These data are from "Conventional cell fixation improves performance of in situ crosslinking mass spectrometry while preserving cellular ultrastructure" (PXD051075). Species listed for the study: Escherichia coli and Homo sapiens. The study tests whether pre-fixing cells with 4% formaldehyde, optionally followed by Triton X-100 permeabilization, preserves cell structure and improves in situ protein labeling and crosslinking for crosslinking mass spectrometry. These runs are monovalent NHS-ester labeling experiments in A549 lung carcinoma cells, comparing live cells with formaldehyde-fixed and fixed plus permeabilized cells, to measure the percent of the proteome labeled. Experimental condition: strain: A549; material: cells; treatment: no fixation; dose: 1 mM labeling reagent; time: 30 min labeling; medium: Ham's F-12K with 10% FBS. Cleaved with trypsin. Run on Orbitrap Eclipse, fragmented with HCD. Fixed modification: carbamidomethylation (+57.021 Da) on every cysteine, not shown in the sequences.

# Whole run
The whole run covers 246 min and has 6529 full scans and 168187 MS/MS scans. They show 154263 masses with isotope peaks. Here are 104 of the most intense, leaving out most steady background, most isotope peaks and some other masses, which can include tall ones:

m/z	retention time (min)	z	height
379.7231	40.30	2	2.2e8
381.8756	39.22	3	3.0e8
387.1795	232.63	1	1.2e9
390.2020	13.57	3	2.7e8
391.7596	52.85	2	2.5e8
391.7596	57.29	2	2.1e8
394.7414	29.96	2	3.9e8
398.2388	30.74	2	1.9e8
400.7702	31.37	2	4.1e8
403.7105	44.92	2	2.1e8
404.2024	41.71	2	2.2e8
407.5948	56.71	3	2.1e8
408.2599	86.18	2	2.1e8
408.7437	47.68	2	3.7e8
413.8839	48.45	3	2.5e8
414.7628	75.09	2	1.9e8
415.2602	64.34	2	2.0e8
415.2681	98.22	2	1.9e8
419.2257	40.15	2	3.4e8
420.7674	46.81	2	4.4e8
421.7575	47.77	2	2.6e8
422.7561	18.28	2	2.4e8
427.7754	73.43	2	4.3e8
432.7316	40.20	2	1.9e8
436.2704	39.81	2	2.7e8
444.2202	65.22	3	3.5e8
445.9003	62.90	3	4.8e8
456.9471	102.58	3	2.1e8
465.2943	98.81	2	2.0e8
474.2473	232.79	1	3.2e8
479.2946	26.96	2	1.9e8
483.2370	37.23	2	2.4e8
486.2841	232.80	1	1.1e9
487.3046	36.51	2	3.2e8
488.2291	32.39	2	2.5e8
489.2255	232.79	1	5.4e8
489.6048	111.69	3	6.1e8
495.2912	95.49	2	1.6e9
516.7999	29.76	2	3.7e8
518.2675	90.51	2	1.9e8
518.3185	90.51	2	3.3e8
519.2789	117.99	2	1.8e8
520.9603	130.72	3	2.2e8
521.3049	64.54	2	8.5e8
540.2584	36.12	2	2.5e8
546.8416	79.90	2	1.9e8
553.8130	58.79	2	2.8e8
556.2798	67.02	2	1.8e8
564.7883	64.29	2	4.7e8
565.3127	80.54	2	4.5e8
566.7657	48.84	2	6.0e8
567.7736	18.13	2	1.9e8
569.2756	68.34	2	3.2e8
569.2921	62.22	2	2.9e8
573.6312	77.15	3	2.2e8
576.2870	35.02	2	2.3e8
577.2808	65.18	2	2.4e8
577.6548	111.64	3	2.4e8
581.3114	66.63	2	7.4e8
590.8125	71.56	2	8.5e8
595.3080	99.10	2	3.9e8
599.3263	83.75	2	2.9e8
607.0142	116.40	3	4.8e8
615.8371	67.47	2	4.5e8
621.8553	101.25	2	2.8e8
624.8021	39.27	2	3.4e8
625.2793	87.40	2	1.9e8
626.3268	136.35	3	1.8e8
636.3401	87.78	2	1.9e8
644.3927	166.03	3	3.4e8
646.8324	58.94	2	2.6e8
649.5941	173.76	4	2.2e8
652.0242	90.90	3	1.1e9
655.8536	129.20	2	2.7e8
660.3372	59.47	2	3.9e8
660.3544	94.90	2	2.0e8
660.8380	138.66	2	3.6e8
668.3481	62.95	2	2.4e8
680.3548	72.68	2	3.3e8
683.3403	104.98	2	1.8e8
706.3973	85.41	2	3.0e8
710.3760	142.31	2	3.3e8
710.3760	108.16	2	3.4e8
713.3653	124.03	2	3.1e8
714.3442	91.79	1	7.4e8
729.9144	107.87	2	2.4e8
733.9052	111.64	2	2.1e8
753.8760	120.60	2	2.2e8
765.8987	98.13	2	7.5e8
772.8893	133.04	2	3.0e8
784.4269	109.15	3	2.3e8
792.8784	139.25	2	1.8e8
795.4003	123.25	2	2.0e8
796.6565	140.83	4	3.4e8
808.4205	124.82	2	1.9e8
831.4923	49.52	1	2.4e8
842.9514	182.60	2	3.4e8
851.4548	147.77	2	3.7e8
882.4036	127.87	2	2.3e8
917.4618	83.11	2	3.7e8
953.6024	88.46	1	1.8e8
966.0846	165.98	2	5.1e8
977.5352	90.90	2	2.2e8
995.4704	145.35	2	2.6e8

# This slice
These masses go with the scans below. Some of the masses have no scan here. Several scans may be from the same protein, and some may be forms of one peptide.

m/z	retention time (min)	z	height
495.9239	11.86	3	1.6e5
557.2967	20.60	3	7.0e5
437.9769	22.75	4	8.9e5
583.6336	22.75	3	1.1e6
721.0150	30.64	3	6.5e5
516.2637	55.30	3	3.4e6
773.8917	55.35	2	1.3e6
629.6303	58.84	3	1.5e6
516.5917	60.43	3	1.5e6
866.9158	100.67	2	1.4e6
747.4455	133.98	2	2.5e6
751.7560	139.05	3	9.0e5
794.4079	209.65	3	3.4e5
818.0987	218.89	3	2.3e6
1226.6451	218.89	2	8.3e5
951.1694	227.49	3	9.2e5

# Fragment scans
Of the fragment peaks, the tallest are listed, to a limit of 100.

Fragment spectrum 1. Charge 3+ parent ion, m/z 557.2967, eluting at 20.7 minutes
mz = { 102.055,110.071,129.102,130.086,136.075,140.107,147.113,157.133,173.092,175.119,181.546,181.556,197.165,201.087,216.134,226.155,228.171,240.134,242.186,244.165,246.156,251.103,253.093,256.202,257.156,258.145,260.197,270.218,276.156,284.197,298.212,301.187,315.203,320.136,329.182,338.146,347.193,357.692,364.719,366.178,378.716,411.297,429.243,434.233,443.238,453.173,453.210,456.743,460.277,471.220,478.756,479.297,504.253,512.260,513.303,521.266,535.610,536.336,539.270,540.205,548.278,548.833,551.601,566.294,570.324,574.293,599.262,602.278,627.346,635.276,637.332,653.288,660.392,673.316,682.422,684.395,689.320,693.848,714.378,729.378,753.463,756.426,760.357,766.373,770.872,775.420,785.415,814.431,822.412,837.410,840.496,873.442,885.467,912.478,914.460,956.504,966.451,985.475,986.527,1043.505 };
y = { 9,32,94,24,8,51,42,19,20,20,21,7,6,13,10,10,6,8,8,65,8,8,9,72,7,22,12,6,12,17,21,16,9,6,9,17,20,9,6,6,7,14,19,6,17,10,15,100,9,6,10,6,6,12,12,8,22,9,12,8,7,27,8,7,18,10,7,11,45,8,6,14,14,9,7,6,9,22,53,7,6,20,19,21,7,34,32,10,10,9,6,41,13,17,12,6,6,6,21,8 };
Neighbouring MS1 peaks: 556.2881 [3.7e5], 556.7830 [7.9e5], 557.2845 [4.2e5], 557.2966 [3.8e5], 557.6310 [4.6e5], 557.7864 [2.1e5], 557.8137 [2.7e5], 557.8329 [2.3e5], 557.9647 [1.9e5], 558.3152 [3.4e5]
ID: K[Propionyl]VSKQEEASGGPTAPK
Assignment confidence: high
From: Vasodilator-stimulated phosphoprotein (VASP, P50552)
Assignments:
147.11,y1
244.17,y2
315.20,y3
513.30,y5
257.16,y5^2+
570.32,y6
627.35,y7
714.38,y8
357.69,y8^2+
785.42,y9
914.46,y10
1043.51,y11
693.85,y14^2+
284.20,b2
756.43,b6
378.72,b6^2+
885.47,b7
443.24,b7^2+
956.50,b8
478.76,b8^2+
129.10,y1-H2O
130.09,y1-NH3
226.16,y2-H2O
434.23,b7-H2O^2+
157.13,a1
256.20,a2
102.06,E immonium

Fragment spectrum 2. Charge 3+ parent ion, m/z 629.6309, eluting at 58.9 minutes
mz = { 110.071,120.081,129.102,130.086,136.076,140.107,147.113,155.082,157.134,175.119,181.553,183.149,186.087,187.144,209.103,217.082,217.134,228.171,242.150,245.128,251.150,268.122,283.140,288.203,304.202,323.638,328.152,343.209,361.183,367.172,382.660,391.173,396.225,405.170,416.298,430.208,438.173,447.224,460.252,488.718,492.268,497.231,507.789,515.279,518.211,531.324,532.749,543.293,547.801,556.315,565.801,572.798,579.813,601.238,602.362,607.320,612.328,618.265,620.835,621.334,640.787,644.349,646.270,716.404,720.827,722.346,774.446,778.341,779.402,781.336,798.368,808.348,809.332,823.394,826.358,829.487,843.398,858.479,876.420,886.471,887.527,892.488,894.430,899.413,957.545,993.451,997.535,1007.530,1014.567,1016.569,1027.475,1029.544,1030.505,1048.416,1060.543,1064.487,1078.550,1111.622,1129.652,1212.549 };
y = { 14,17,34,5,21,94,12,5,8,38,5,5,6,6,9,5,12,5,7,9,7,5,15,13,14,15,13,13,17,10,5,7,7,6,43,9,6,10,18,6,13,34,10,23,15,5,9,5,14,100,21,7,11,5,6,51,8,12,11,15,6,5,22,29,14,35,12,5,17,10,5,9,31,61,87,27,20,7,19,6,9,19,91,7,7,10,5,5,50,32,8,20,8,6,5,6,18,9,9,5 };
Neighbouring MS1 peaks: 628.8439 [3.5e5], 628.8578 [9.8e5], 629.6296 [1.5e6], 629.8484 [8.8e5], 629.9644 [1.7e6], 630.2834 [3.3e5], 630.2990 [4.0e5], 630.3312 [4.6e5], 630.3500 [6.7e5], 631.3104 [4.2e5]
ID: HAHGDQYK[Propionyl]ATDFVADR
Assignment confidence: high
From: Isocitrate dehydrogenase [NADP], mitochondrial (IDH2, P48735)
Assignments:
175.12,y1
361.18,y3
460.25,y4
607.32,y5
722.35,y6
823.39,y7
894.43,y8
1078.55,y9
209.10,b2
518.21,b5
646.27,b6
323.64,b6^2+
809.33,b7
405.17,b7^2+
993.45,b8
497.23,b8^2+
1064.49,b9
532.75,b9^2+
640.79,b11^2+
876.42,y8-H2O
1060.54,y9-H2O
328.15,b3-H2O
488.72,b8-NH3^2+
781.34,a7
438.17,internal-HGDQ
110.07,H immonium
120.08,F immonium
136.08,Y immonium

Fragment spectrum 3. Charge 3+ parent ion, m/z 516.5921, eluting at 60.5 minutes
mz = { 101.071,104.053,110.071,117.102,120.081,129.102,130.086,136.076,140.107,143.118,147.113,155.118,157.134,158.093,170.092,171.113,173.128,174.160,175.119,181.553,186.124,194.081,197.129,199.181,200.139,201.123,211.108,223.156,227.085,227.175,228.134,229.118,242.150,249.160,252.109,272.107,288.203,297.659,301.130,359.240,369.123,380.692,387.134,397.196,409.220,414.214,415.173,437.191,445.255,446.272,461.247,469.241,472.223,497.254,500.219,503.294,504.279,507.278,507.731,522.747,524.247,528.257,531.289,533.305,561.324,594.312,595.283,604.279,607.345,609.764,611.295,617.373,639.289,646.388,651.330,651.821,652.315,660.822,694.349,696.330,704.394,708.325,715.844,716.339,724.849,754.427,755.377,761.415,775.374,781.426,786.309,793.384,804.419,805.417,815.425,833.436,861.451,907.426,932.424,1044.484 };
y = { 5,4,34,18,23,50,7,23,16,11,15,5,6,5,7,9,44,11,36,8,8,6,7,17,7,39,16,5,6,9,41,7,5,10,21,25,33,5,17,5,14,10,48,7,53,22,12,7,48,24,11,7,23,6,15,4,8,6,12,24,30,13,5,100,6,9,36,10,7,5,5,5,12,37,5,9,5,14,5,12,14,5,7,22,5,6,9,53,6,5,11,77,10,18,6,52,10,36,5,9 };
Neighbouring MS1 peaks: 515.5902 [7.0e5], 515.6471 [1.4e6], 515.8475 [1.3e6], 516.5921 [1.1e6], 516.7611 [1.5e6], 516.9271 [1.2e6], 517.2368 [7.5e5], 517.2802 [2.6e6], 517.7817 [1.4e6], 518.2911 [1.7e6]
ID: VQIYHNPTAN[Deamidated]SFR
Assignment confidence: very high
From: Vasodilator-stimulated phosphoprotein (VASP, P50552)
Assignments:
175.12,y1
409.22,y3
524.25,y4
595.28,y5
696.33,y6
793.38,y7
397.20,y7^2+
907.43,y8
1044.48,y9
522.75,y9^2+
604.28,y10^2+
660.82,y11^2+
724.85,y12^2+
228.13,b2
504.28,b4
755.38,b6
158.09,y1-NH3
775.37,y7-H2O
651.82,y11-H2O^2+
715.84,y12-H2O^2+
716.34,y12-NH3^2+
211.11,b2-NH3
200.14,a2
414.21,internal-IYH
415.17,internal-YHN
528.26,internal-IYHN
101.07,Q immonium
110.07,H immonium
120.08,F immonium
136.08,Y immonium

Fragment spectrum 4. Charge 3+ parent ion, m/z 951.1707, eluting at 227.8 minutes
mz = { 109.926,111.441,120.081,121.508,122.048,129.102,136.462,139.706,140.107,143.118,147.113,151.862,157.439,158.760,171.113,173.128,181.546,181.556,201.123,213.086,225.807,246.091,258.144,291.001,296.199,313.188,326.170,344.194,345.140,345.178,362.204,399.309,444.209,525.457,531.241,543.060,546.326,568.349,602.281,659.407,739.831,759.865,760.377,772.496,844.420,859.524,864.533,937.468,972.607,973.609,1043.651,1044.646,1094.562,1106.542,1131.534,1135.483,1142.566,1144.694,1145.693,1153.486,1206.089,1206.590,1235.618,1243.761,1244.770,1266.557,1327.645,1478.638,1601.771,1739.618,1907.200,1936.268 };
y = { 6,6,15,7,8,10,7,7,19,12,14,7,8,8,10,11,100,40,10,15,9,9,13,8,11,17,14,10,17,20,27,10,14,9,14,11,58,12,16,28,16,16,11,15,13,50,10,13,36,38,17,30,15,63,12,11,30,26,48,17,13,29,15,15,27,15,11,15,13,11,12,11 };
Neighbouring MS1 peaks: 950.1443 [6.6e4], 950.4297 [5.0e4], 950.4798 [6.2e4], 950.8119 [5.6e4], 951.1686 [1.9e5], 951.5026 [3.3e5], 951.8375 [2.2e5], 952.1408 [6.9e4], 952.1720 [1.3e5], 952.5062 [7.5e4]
ID: AVSDASAGDYGSAIETLVTAISLIK[Propionyl]QSK
Assignment confidence: high
From: Cleavage and polyadenylation specificity factor subunit 6 (CPSF6, Q16630)
Assignments:
147.11,y1
362.20,y3
546.33,y4
659.41,y5
772.50,y6
859.52,y7
972.61,y8
1043.65,y9
1144.69,y10
1243.76,y11
171.11,b2
258.14,b3
444.21,b5
531.24,b6
602.28,b7
129.10,y1-H2O
344.19,y3-H2O
345.18,y3-NH3
143.12,a2
345.14,internal-DASA
973.61,y8 iso1

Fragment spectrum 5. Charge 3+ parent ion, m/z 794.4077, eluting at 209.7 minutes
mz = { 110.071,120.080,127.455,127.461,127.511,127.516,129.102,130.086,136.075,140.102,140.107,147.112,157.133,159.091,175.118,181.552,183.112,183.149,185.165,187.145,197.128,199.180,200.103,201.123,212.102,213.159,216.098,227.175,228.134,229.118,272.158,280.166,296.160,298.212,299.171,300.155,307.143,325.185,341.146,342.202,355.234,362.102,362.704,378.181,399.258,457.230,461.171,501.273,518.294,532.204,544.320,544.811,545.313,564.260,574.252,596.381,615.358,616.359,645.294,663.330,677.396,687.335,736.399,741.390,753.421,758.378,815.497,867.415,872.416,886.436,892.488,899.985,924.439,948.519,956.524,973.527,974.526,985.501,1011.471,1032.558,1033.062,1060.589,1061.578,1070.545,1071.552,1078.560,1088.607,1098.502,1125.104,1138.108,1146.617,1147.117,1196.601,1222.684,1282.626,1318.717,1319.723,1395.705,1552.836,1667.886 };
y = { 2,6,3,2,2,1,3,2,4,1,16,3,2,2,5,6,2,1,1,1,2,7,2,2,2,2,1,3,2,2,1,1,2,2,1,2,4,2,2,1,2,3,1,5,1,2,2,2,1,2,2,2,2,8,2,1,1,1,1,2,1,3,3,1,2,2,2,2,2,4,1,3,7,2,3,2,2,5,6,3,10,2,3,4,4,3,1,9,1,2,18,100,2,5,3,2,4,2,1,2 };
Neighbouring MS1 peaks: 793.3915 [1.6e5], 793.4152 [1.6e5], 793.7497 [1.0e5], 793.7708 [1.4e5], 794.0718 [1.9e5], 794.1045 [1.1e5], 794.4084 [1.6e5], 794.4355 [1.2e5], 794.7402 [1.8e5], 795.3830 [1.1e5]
ID: LIDDMVAQVLK[Propionyl]SSGGFVWACK selected as M+1
Assignment confidence: high
From: Isocitrate dehydrogenase [NADP], mitochondrial (IDH2, P48735)
Assignments:
147.11,y1
307.14,y2
378.18,y3
564.26,y4
663.33,y5
867.42,y7
924.44,y8
1011.47,y9
1098.50,y10
1282.63,y11
1395.71,y12
227.18,b2
342.20,b3
457.23,b4
687.34,b6
758.38,b7
886.44,b8
985.50,b9
129.10,y1-H2O
130.09,y1-NH3
199.18,a2
299.17,internal-VAQ
362.10,internal-DDM
461.17,internal-DDMV
120.08,F immonium
159.09,W immonium

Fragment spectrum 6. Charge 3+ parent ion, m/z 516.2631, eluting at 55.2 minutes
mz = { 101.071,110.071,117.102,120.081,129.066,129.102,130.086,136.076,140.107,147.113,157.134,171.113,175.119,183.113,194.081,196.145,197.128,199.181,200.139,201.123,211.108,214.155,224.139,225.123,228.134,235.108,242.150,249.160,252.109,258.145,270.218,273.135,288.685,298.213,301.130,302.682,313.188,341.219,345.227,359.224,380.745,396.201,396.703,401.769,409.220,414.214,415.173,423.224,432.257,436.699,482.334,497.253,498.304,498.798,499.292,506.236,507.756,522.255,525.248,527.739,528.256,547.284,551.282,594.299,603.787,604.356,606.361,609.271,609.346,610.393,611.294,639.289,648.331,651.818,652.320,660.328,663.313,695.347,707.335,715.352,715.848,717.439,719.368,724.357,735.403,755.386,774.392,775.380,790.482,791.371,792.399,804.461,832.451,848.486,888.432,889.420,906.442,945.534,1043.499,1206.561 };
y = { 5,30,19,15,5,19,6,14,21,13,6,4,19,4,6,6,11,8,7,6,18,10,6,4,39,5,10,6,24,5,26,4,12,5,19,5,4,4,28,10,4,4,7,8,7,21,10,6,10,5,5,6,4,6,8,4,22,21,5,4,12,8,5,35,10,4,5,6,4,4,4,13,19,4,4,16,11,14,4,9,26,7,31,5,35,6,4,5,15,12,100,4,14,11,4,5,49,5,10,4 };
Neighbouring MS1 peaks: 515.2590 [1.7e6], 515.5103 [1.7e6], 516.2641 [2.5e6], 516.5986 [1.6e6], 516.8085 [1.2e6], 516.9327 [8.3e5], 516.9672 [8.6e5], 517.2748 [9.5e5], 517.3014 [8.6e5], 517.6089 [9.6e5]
Against scan 3, this peptide measures about 0.99 Da lighter. The peaks in common include scan 3's b2, b6, y1 and y3. Moved by the same mass, divided by the ion's charge: scan 3's y5 to 594.30, y6 to 695.35, y7 to 792.40, y7^2+ to 396.70, y8 to 906.44.
ID: VQIYHNPTANSFR
Assignment confidence: very high
From: Vasodilator-stimulated phosphoprotein (VASP, P50552)
Assignments:
175.12,y1
409.22,y3
594.30,y5
695.35,y6
792.40,y7
396.70,y7^2+
906.44,y8
1043.50,y9
522.26,y9^2+
1206.56,y10
603.79,y10^2+
660.33,y11^2+
724.36,y12^2+
228.13,b2
341.22,b3
755.39,b6
506.24,y4-NH3
774.39,y7-H2O
775.38,y7-NH3
888.43,y8-H2O
889.42,y8-NH3
651.82,y11-NH3^2+
715.35,y12-H2O^2+
715.85,y12-NH3^2+
211.11,b2-NH3
200.14,a2
214.16,internal-QI-CO
235.11,internal-SF
242.15,internal-QI
252.11,internal-HN
273.14,internal-YH-CO
301.13,internal-YH
414.21,internal-IYH
415.17,internal-YHN
528.26,internal-IYHN
101.07,Q immonium
110.07,H immonium
120.08,F immonium
136.08,Y immonium
652.32,y11-NH3^2+ iso1
Likely also present: HGKAPILIATDVASR (3+, m/z 516.97): y4 432.26, y5 547.28, b6 604.36, y6 648.33, b7 717.44, y7 719.37, y8 832.45, y9 945.53

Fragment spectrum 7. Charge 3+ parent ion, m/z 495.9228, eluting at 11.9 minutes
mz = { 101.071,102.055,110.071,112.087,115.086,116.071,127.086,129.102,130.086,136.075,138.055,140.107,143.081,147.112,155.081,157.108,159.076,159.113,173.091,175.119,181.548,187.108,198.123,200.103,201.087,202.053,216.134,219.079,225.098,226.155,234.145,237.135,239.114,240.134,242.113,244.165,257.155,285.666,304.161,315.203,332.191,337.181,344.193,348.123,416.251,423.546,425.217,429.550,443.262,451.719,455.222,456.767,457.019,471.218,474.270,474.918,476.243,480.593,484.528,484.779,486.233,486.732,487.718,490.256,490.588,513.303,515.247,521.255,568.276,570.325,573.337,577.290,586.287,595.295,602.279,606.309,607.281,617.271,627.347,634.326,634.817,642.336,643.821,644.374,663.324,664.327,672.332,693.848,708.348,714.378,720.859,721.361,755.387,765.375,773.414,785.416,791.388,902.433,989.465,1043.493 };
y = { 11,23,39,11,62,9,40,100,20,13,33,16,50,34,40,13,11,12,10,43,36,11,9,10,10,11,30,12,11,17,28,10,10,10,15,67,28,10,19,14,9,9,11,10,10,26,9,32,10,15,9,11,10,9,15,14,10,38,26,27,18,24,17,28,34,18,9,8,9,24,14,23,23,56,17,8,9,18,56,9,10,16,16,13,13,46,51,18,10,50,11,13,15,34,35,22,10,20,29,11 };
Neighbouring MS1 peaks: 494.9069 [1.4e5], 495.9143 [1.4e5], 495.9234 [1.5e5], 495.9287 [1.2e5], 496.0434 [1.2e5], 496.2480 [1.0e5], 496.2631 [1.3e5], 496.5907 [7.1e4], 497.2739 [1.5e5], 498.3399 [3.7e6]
Relative to scan 1, the neutral mass is about 184.12 Da lighter. Recurring here: that scan's y5, y5^2+, y6, y7, y8, y9, y11 and y14^2+.
ID: VSKQEEASGGPTAPK
Assignment confidence: very high
From: Vasodilator-stimulated phosphoprotein (VASP, P50552)
Assignments:
147.11,y1
244.17,y2
416.25,y4
513.30,y5
257.16,y5^2+
570.33,y6
285.67,y6^2+
627.35,y7
714.38,y8
785.42,y9
1043.49,y11
693.85,y14^2+
187.11,b2
315.20,b3
443.26,b4
586.29,b12^2+
129.10,y1-H2O
130.09,y1-NH3
226.16,y2-H2O
159.11,a2
344.19,internal-SKQ
515.25,internal-KQEE
101.07,Q immonium
102.06,E immonium

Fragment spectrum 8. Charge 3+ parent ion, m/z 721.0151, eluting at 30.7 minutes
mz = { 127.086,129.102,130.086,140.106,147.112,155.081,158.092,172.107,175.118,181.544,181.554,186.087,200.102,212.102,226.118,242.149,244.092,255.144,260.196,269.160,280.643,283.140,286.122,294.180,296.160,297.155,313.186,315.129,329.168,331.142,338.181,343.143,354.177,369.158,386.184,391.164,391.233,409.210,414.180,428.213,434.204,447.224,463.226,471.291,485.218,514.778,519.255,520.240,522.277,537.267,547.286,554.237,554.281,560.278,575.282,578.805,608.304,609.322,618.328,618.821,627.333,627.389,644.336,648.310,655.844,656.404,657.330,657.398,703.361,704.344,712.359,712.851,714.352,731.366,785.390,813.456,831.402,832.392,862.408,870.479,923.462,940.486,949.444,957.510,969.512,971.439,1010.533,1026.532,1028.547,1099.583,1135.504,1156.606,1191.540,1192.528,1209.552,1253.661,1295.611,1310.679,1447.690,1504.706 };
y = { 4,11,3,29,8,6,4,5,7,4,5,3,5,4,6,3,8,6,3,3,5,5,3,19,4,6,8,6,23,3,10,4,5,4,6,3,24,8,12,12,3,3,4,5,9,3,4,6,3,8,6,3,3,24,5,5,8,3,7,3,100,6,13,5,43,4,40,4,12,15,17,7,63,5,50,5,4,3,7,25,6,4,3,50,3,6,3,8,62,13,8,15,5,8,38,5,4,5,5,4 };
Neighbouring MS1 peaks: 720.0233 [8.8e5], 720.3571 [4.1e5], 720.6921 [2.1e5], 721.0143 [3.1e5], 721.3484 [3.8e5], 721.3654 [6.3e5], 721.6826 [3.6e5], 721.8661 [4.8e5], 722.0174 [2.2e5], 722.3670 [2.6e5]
ID: KTTQSGQMSGEGK[Propionyl]AGPPGGSSR
Assignment confidence: high
From: Cleavage and polyadenylation specificity factor subunit 6 (CPSF6, Q16630)
Assignments:
175.12,y1
463.23,y5
560.28,y6
280.64,y6^2+
657.33,y7
329.17,y7^2+
714.35,y8
785.39,y9
969.51,y10
1026.53,y11
731.37,b7
862.41,b8
949.44,b9
1135.50,b11
1192.53,b12
1447.69,b14
1504.71,b15
158.09,y1-NH3
313.19,b3-H2O
212.10,internal-PGG
226.12,internal-AGP
244.09,internal-GEG
428.21,internal-GEGK[Propionyl]

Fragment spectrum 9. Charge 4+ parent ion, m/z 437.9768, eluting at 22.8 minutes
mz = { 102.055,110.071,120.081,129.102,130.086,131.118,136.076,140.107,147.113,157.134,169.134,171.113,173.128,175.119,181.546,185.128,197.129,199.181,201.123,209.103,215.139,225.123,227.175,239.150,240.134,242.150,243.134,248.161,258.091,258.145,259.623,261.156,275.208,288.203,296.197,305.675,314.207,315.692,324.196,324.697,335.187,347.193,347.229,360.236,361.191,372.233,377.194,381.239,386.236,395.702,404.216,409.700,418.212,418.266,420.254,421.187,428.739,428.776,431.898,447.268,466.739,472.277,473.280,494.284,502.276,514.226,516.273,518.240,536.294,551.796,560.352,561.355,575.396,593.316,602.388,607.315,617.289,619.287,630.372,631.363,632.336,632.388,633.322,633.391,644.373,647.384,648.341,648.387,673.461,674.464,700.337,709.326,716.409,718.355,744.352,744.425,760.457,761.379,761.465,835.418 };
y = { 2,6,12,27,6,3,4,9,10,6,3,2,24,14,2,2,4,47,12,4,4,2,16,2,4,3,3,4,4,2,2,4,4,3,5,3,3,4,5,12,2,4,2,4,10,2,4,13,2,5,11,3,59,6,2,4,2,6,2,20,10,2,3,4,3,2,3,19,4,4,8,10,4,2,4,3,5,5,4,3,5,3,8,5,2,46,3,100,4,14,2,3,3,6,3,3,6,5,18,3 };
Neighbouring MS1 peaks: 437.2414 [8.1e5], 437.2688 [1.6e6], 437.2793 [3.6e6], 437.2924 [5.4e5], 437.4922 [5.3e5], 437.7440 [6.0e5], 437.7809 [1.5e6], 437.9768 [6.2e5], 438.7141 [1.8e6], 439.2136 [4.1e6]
ID: RELHGQNPVVTPCNK
Assignment confidence: very high
From: Cleavage and polyadenylation specificity factor subunit 6 (CPSF6, Q16630)
Assignments:
147.11,y1
261.16,y2
421.19,y3
518.24,y4
259.62,y4^2+
619.29,y5
718.36,y6
536.29,b4
593.32,b5
361.19,b6^2+
835.42,b7
418.21,b7^2+
466.74,b8^2+
516.27,b9^2+
129.10,y1-H2O
130.09,y1-NH3
409.70,b7-NH3^2+
296.20,internal-PVV
102.06,E immonium
110.07,H immonium
Likely also present: LLSISGKR (2+, m/z 437.28): y1 175.12, b2 227.18, b3 314.21, y3 360.24, y4 447.27, y5 560.35, y6 647.38

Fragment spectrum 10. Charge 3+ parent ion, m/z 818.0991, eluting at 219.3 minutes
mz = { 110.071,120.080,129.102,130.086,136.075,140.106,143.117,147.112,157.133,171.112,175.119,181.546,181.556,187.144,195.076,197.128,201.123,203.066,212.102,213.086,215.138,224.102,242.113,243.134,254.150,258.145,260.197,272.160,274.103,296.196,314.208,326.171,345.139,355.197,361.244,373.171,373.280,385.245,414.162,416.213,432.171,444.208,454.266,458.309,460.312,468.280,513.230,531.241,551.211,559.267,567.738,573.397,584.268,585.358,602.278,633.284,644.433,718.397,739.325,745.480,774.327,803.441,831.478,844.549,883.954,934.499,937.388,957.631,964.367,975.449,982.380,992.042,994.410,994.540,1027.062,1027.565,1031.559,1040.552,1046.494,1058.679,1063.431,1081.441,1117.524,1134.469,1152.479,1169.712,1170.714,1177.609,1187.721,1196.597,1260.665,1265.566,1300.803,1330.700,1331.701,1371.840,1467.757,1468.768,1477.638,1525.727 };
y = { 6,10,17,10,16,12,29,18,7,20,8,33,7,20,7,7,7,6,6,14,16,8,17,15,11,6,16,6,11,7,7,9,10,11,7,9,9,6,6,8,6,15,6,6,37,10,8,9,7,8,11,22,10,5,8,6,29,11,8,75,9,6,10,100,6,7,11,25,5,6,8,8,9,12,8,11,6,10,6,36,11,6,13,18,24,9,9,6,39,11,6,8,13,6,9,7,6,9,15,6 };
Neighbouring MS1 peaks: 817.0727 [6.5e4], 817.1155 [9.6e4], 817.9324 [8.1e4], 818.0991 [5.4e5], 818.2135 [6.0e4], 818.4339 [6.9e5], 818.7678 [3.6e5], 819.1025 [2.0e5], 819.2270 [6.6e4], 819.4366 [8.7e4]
Relative to scan 4, the neutral mass is about 399.21 Da lighter. The peaks in common include scan 4's b2, b3, b5, b6, b7 and y1. Shifted by that mass: that scan's y5 to 260.20 (y2 here), y6 to 373.28 (y3 here), y7 to 460.31 (y4 here), y8 to 573.40 (y5 here), y9 to 644.43 (y6 here).
ID: AVSDASAGDYGSAIETLVTAISLIK
Assignment confidence: very high
From: Cleavage and polyadenylation specificity factor subunit 6 (CPSF6, Q16630)
Assignments:
147.11,y1
260.20,y2
373.28,y3
187.14,y3^2+
460.31,y4
573.40,y5
644.43,y6
745.48,y7
844.55,y8
957.63,y9
1058.68,y10
1187.72,y11
1300.80,y12
1371.84,y13
1040.55,y21^2+
171.11,b2
258.15,b3
373.17,b4
444.21,b5
531.24,b6
602.28,b7
774.33,b9
937.39,b10
994.41,b11
1081.44,b12
1152.48,b13
1265.57,b14
129.10,y1-H2O
130.09,y1-NH3
314.21,y6-NH3^2+
1169.71,y11-H2O
585.36,y11-H2O^2+
831.48,y16-NH3^2+
1031.56,y21-H2O^2+
513.23,b6-H2O
584.27,b7-H2O
1063.43,b12-H2O
1134.47,b13-H2O
1477.64,b16-H2O
143.12,a2
416.21,a5
197.13,internal-TL-H2O
201.12,internal-VT
203.07,internal-SD
215.14,internal-TL
243.13,internal-IE
254.15,internal-SAI-H2O
272.16,internal-SAI
274.10,internal-SDA
345.14,internal-DASA
385.25,internal-LVTA
136.08,Y immonium
1170.71,y11-H2O iso1
Likely also present: VFAARDDEAAAVALSSLIHALDDLDMVAIVR (4+, m/z 817.68): y1 175.12, y4 458.31, y7 803.44, b9 975.45, b10 1046.49, b11 1117.52, y12 1330.70, y13 1467.76

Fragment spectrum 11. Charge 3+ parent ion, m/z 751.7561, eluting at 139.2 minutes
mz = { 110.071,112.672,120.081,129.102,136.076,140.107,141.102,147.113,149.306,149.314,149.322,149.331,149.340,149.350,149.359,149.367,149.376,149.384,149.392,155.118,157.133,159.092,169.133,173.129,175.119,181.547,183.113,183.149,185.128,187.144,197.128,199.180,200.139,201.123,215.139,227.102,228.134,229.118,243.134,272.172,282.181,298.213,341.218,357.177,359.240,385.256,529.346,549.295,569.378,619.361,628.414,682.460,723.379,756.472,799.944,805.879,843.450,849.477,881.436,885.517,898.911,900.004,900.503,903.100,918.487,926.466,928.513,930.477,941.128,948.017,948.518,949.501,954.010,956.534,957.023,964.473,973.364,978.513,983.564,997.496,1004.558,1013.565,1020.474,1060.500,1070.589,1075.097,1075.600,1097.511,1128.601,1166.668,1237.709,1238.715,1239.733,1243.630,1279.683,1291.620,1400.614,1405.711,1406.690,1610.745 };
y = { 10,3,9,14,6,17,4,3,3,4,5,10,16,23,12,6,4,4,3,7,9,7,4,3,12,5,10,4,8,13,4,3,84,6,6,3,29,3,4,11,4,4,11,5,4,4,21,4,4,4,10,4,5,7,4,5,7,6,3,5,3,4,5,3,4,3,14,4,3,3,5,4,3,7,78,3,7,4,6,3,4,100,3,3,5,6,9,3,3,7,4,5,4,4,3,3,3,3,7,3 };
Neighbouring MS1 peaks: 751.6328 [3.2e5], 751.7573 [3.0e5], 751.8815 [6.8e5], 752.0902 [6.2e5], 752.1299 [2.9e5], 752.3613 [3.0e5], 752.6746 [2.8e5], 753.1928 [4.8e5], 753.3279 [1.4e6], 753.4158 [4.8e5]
ID: NILGGTVFREPIICK[Propionyl]NIPR
Assignment confidence: high
From: Isocitrate dehydrogenase [NADP], mitochondrial (IDH2, P48735)
Assignments:
175.12,y1
272.17,y2
385.26,y3
843.45,y6
956.53,y7
1166.67,y9
799.94,y12^2+
849.48,y13^2+
900.00,y14^2+
928.51,y15^2+
957.02,y16^2+
1013.57,y17^2+
228.13,b2
341.22,b3
948.02,y16-H2O^2+
948.52,y16-NH3^2+
1004.56,y17-H2O^2+
200.14,a2
173.13,internal-TV-CO
183.11,internal-TV-H2O
201.12,internal-TV
227.10,internal-EP
120.08,F immonium
900.50,y14^2+ iso1

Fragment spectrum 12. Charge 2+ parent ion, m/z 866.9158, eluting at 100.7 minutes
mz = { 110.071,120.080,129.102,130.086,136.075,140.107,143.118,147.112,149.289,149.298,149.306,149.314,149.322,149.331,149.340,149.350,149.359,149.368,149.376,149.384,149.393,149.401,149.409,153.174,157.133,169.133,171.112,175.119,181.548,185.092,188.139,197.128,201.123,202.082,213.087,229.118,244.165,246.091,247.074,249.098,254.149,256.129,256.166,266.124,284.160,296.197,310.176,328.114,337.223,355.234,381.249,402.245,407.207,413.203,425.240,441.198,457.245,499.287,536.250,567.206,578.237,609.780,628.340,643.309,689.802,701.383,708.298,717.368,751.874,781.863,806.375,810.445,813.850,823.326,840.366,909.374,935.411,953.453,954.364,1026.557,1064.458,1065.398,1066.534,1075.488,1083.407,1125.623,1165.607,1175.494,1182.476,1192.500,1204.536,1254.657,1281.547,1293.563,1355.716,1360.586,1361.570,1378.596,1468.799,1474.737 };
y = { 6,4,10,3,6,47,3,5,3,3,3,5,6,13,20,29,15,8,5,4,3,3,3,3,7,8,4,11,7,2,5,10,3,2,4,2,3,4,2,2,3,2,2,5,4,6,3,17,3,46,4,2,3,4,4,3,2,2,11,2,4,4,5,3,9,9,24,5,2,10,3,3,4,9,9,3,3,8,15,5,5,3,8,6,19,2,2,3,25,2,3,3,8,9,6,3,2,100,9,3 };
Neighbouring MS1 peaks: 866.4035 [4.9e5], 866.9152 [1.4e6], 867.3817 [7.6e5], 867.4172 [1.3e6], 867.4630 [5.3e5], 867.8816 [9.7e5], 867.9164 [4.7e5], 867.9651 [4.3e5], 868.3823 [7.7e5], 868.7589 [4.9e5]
ID: VAK[Propionyl]PVVEMDGDEMTR
Assignment confidence: high
From: Isocitrate dehydrogenase [NADP], mitochondrial (IDH2, P48735)
Assignments:
175.12,y1
407.21,y3
536.25,y4
708.30,y6
823.33,y7
954.36,y8
1083.41,y9
1182.48,y10
1281.55,y11
1378.60,y12
689.80,y12^2+
781.86,y13^2+
171.11,b2
355.23,b3
1065.40,y9-H2O
1360.59,y12-H2O
1361.57,y12-NH3
337.22,b3-H2O
143.12,a2
169.13,internal-PV-CO
197.13,internal-PV
201.12,internal-VE-CO
229.12,internal-VE
247.07,internal-MD
256.17,internal-AK[Propionyl]
296.20,internal-PVV
381.25,internal-K[Propionyl]PV
425.24,internal-PVVE

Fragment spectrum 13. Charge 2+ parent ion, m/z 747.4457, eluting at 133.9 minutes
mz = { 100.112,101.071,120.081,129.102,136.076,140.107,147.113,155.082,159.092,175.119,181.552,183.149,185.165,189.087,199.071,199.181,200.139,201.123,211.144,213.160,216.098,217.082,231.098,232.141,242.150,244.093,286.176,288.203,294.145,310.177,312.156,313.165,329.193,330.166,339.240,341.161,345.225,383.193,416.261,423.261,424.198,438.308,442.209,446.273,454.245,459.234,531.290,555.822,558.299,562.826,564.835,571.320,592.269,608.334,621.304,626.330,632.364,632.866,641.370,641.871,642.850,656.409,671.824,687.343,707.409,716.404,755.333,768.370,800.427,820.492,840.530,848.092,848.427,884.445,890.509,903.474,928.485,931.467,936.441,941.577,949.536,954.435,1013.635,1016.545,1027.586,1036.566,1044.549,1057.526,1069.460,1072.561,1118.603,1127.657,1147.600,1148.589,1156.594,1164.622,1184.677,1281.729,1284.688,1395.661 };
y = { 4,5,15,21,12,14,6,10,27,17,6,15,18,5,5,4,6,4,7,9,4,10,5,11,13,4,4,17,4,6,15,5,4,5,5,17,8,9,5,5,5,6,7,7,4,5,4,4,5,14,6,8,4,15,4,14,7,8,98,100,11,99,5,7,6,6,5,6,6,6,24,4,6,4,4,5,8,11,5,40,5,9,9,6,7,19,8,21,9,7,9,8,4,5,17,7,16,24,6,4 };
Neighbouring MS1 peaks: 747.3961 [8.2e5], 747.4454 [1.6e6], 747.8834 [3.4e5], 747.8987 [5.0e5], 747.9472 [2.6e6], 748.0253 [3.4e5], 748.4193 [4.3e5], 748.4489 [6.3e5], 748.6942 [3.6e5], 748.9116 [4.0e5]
ID: LVPGWTK[Propionyl]PITIGR
Assignment confidence: high
From: Isocitrate dehydrogenase [NADP], mitochondrial (IDH2, P48735)
Assignments:
175.12,y1
232.14,y2
345.23,y3
446.27,y4
656.41,y6
840.53,y7
941.58,y8
1127.66,y9
1184.68,y10
1281.73,y11
641.37,y11^2+
213.16,b2
555.82,y9-NH3^2+
632.36,y11-H2O^2+
185.17,a2
341.16,internal-PGW
442.21,internal-PGWT
626.33,internal-PGWTK[Propionyl]
159.09,W immonium
632.87,y11-H2O^2+ iso1
641.87,y11^2+ iso1

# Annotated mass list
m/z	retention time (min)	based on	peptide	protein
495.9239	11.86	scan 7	VSKQEEASGGPTAPK	VASP
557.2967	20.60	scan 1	K[Propionyl]VSKQEEASGGPTAPK	VASP
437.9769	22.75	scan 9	RELHGQNPVVTPCNK	CPSF6
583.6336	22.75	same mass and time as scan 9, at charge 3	RELHGQNPVVTPCNK	CPSF6
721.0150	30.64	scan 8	KTTQSGQMSGEGK[Propionyl]AGPPGGSSR	CPSF6
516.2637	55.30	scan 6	VQIYHNPTANSFR	VASP
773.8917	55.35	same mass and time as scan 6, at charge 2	VQIYHNPTANSFR	VASP
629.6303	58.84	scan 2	HAHGDQYK[Propionyl]ATDFVADR	IDH2
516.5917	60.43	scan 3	VQIYHNPTAN[Deamidated]SFR	VASP
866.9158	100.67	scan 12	VAK[Propionyl]PVVEMDGDEMTR	IDH2
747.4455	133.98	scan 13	LVPGWTK[Propionyl]PITIGR	IDH2
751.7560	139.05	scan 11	NILGGTVFREPIICK[Propionyl]NIPR	IDH2
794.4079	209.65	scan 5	LIDDMVAQVLK[Propionyl]SSGGFVWACK selected as M+1	IDH2
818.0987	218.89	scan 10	AVSDASAGDYGSAIETLVTAISLIK	CPSF6
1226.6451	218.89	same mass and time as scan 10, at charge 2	AVSDASAGDYGSAIETLVTAISLIK	CPSF6
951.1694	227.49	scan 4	AVSDASAGDYGSAIETLVTAISLIK[Propionyl]QSK	CPSF6

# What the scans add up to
- Scans 1, 3, 6 and 7: 3 peptides of Vasodilator-stimulated phosphoprotein (VASP, P50552). These scans cover residues 36-48 and 237-252 of its 380 residues.
- Scans 2, 5, 11, 12 and 13: 5 peptides of Isocitrate dehydrogenase [NADP], mitochondrial (IDH2, P48735). These scans cover residues 46-60, 141-188 and 289-309 of its 452 residues.
- Scans 4, 8, 9 and 10: 4 peptides of Cleavage and polyadenylation specificity factor subunit 6 (CPSF6, Q16630). These scans cover residues 147-161, 173-194 and 432-459 of its 551 residues.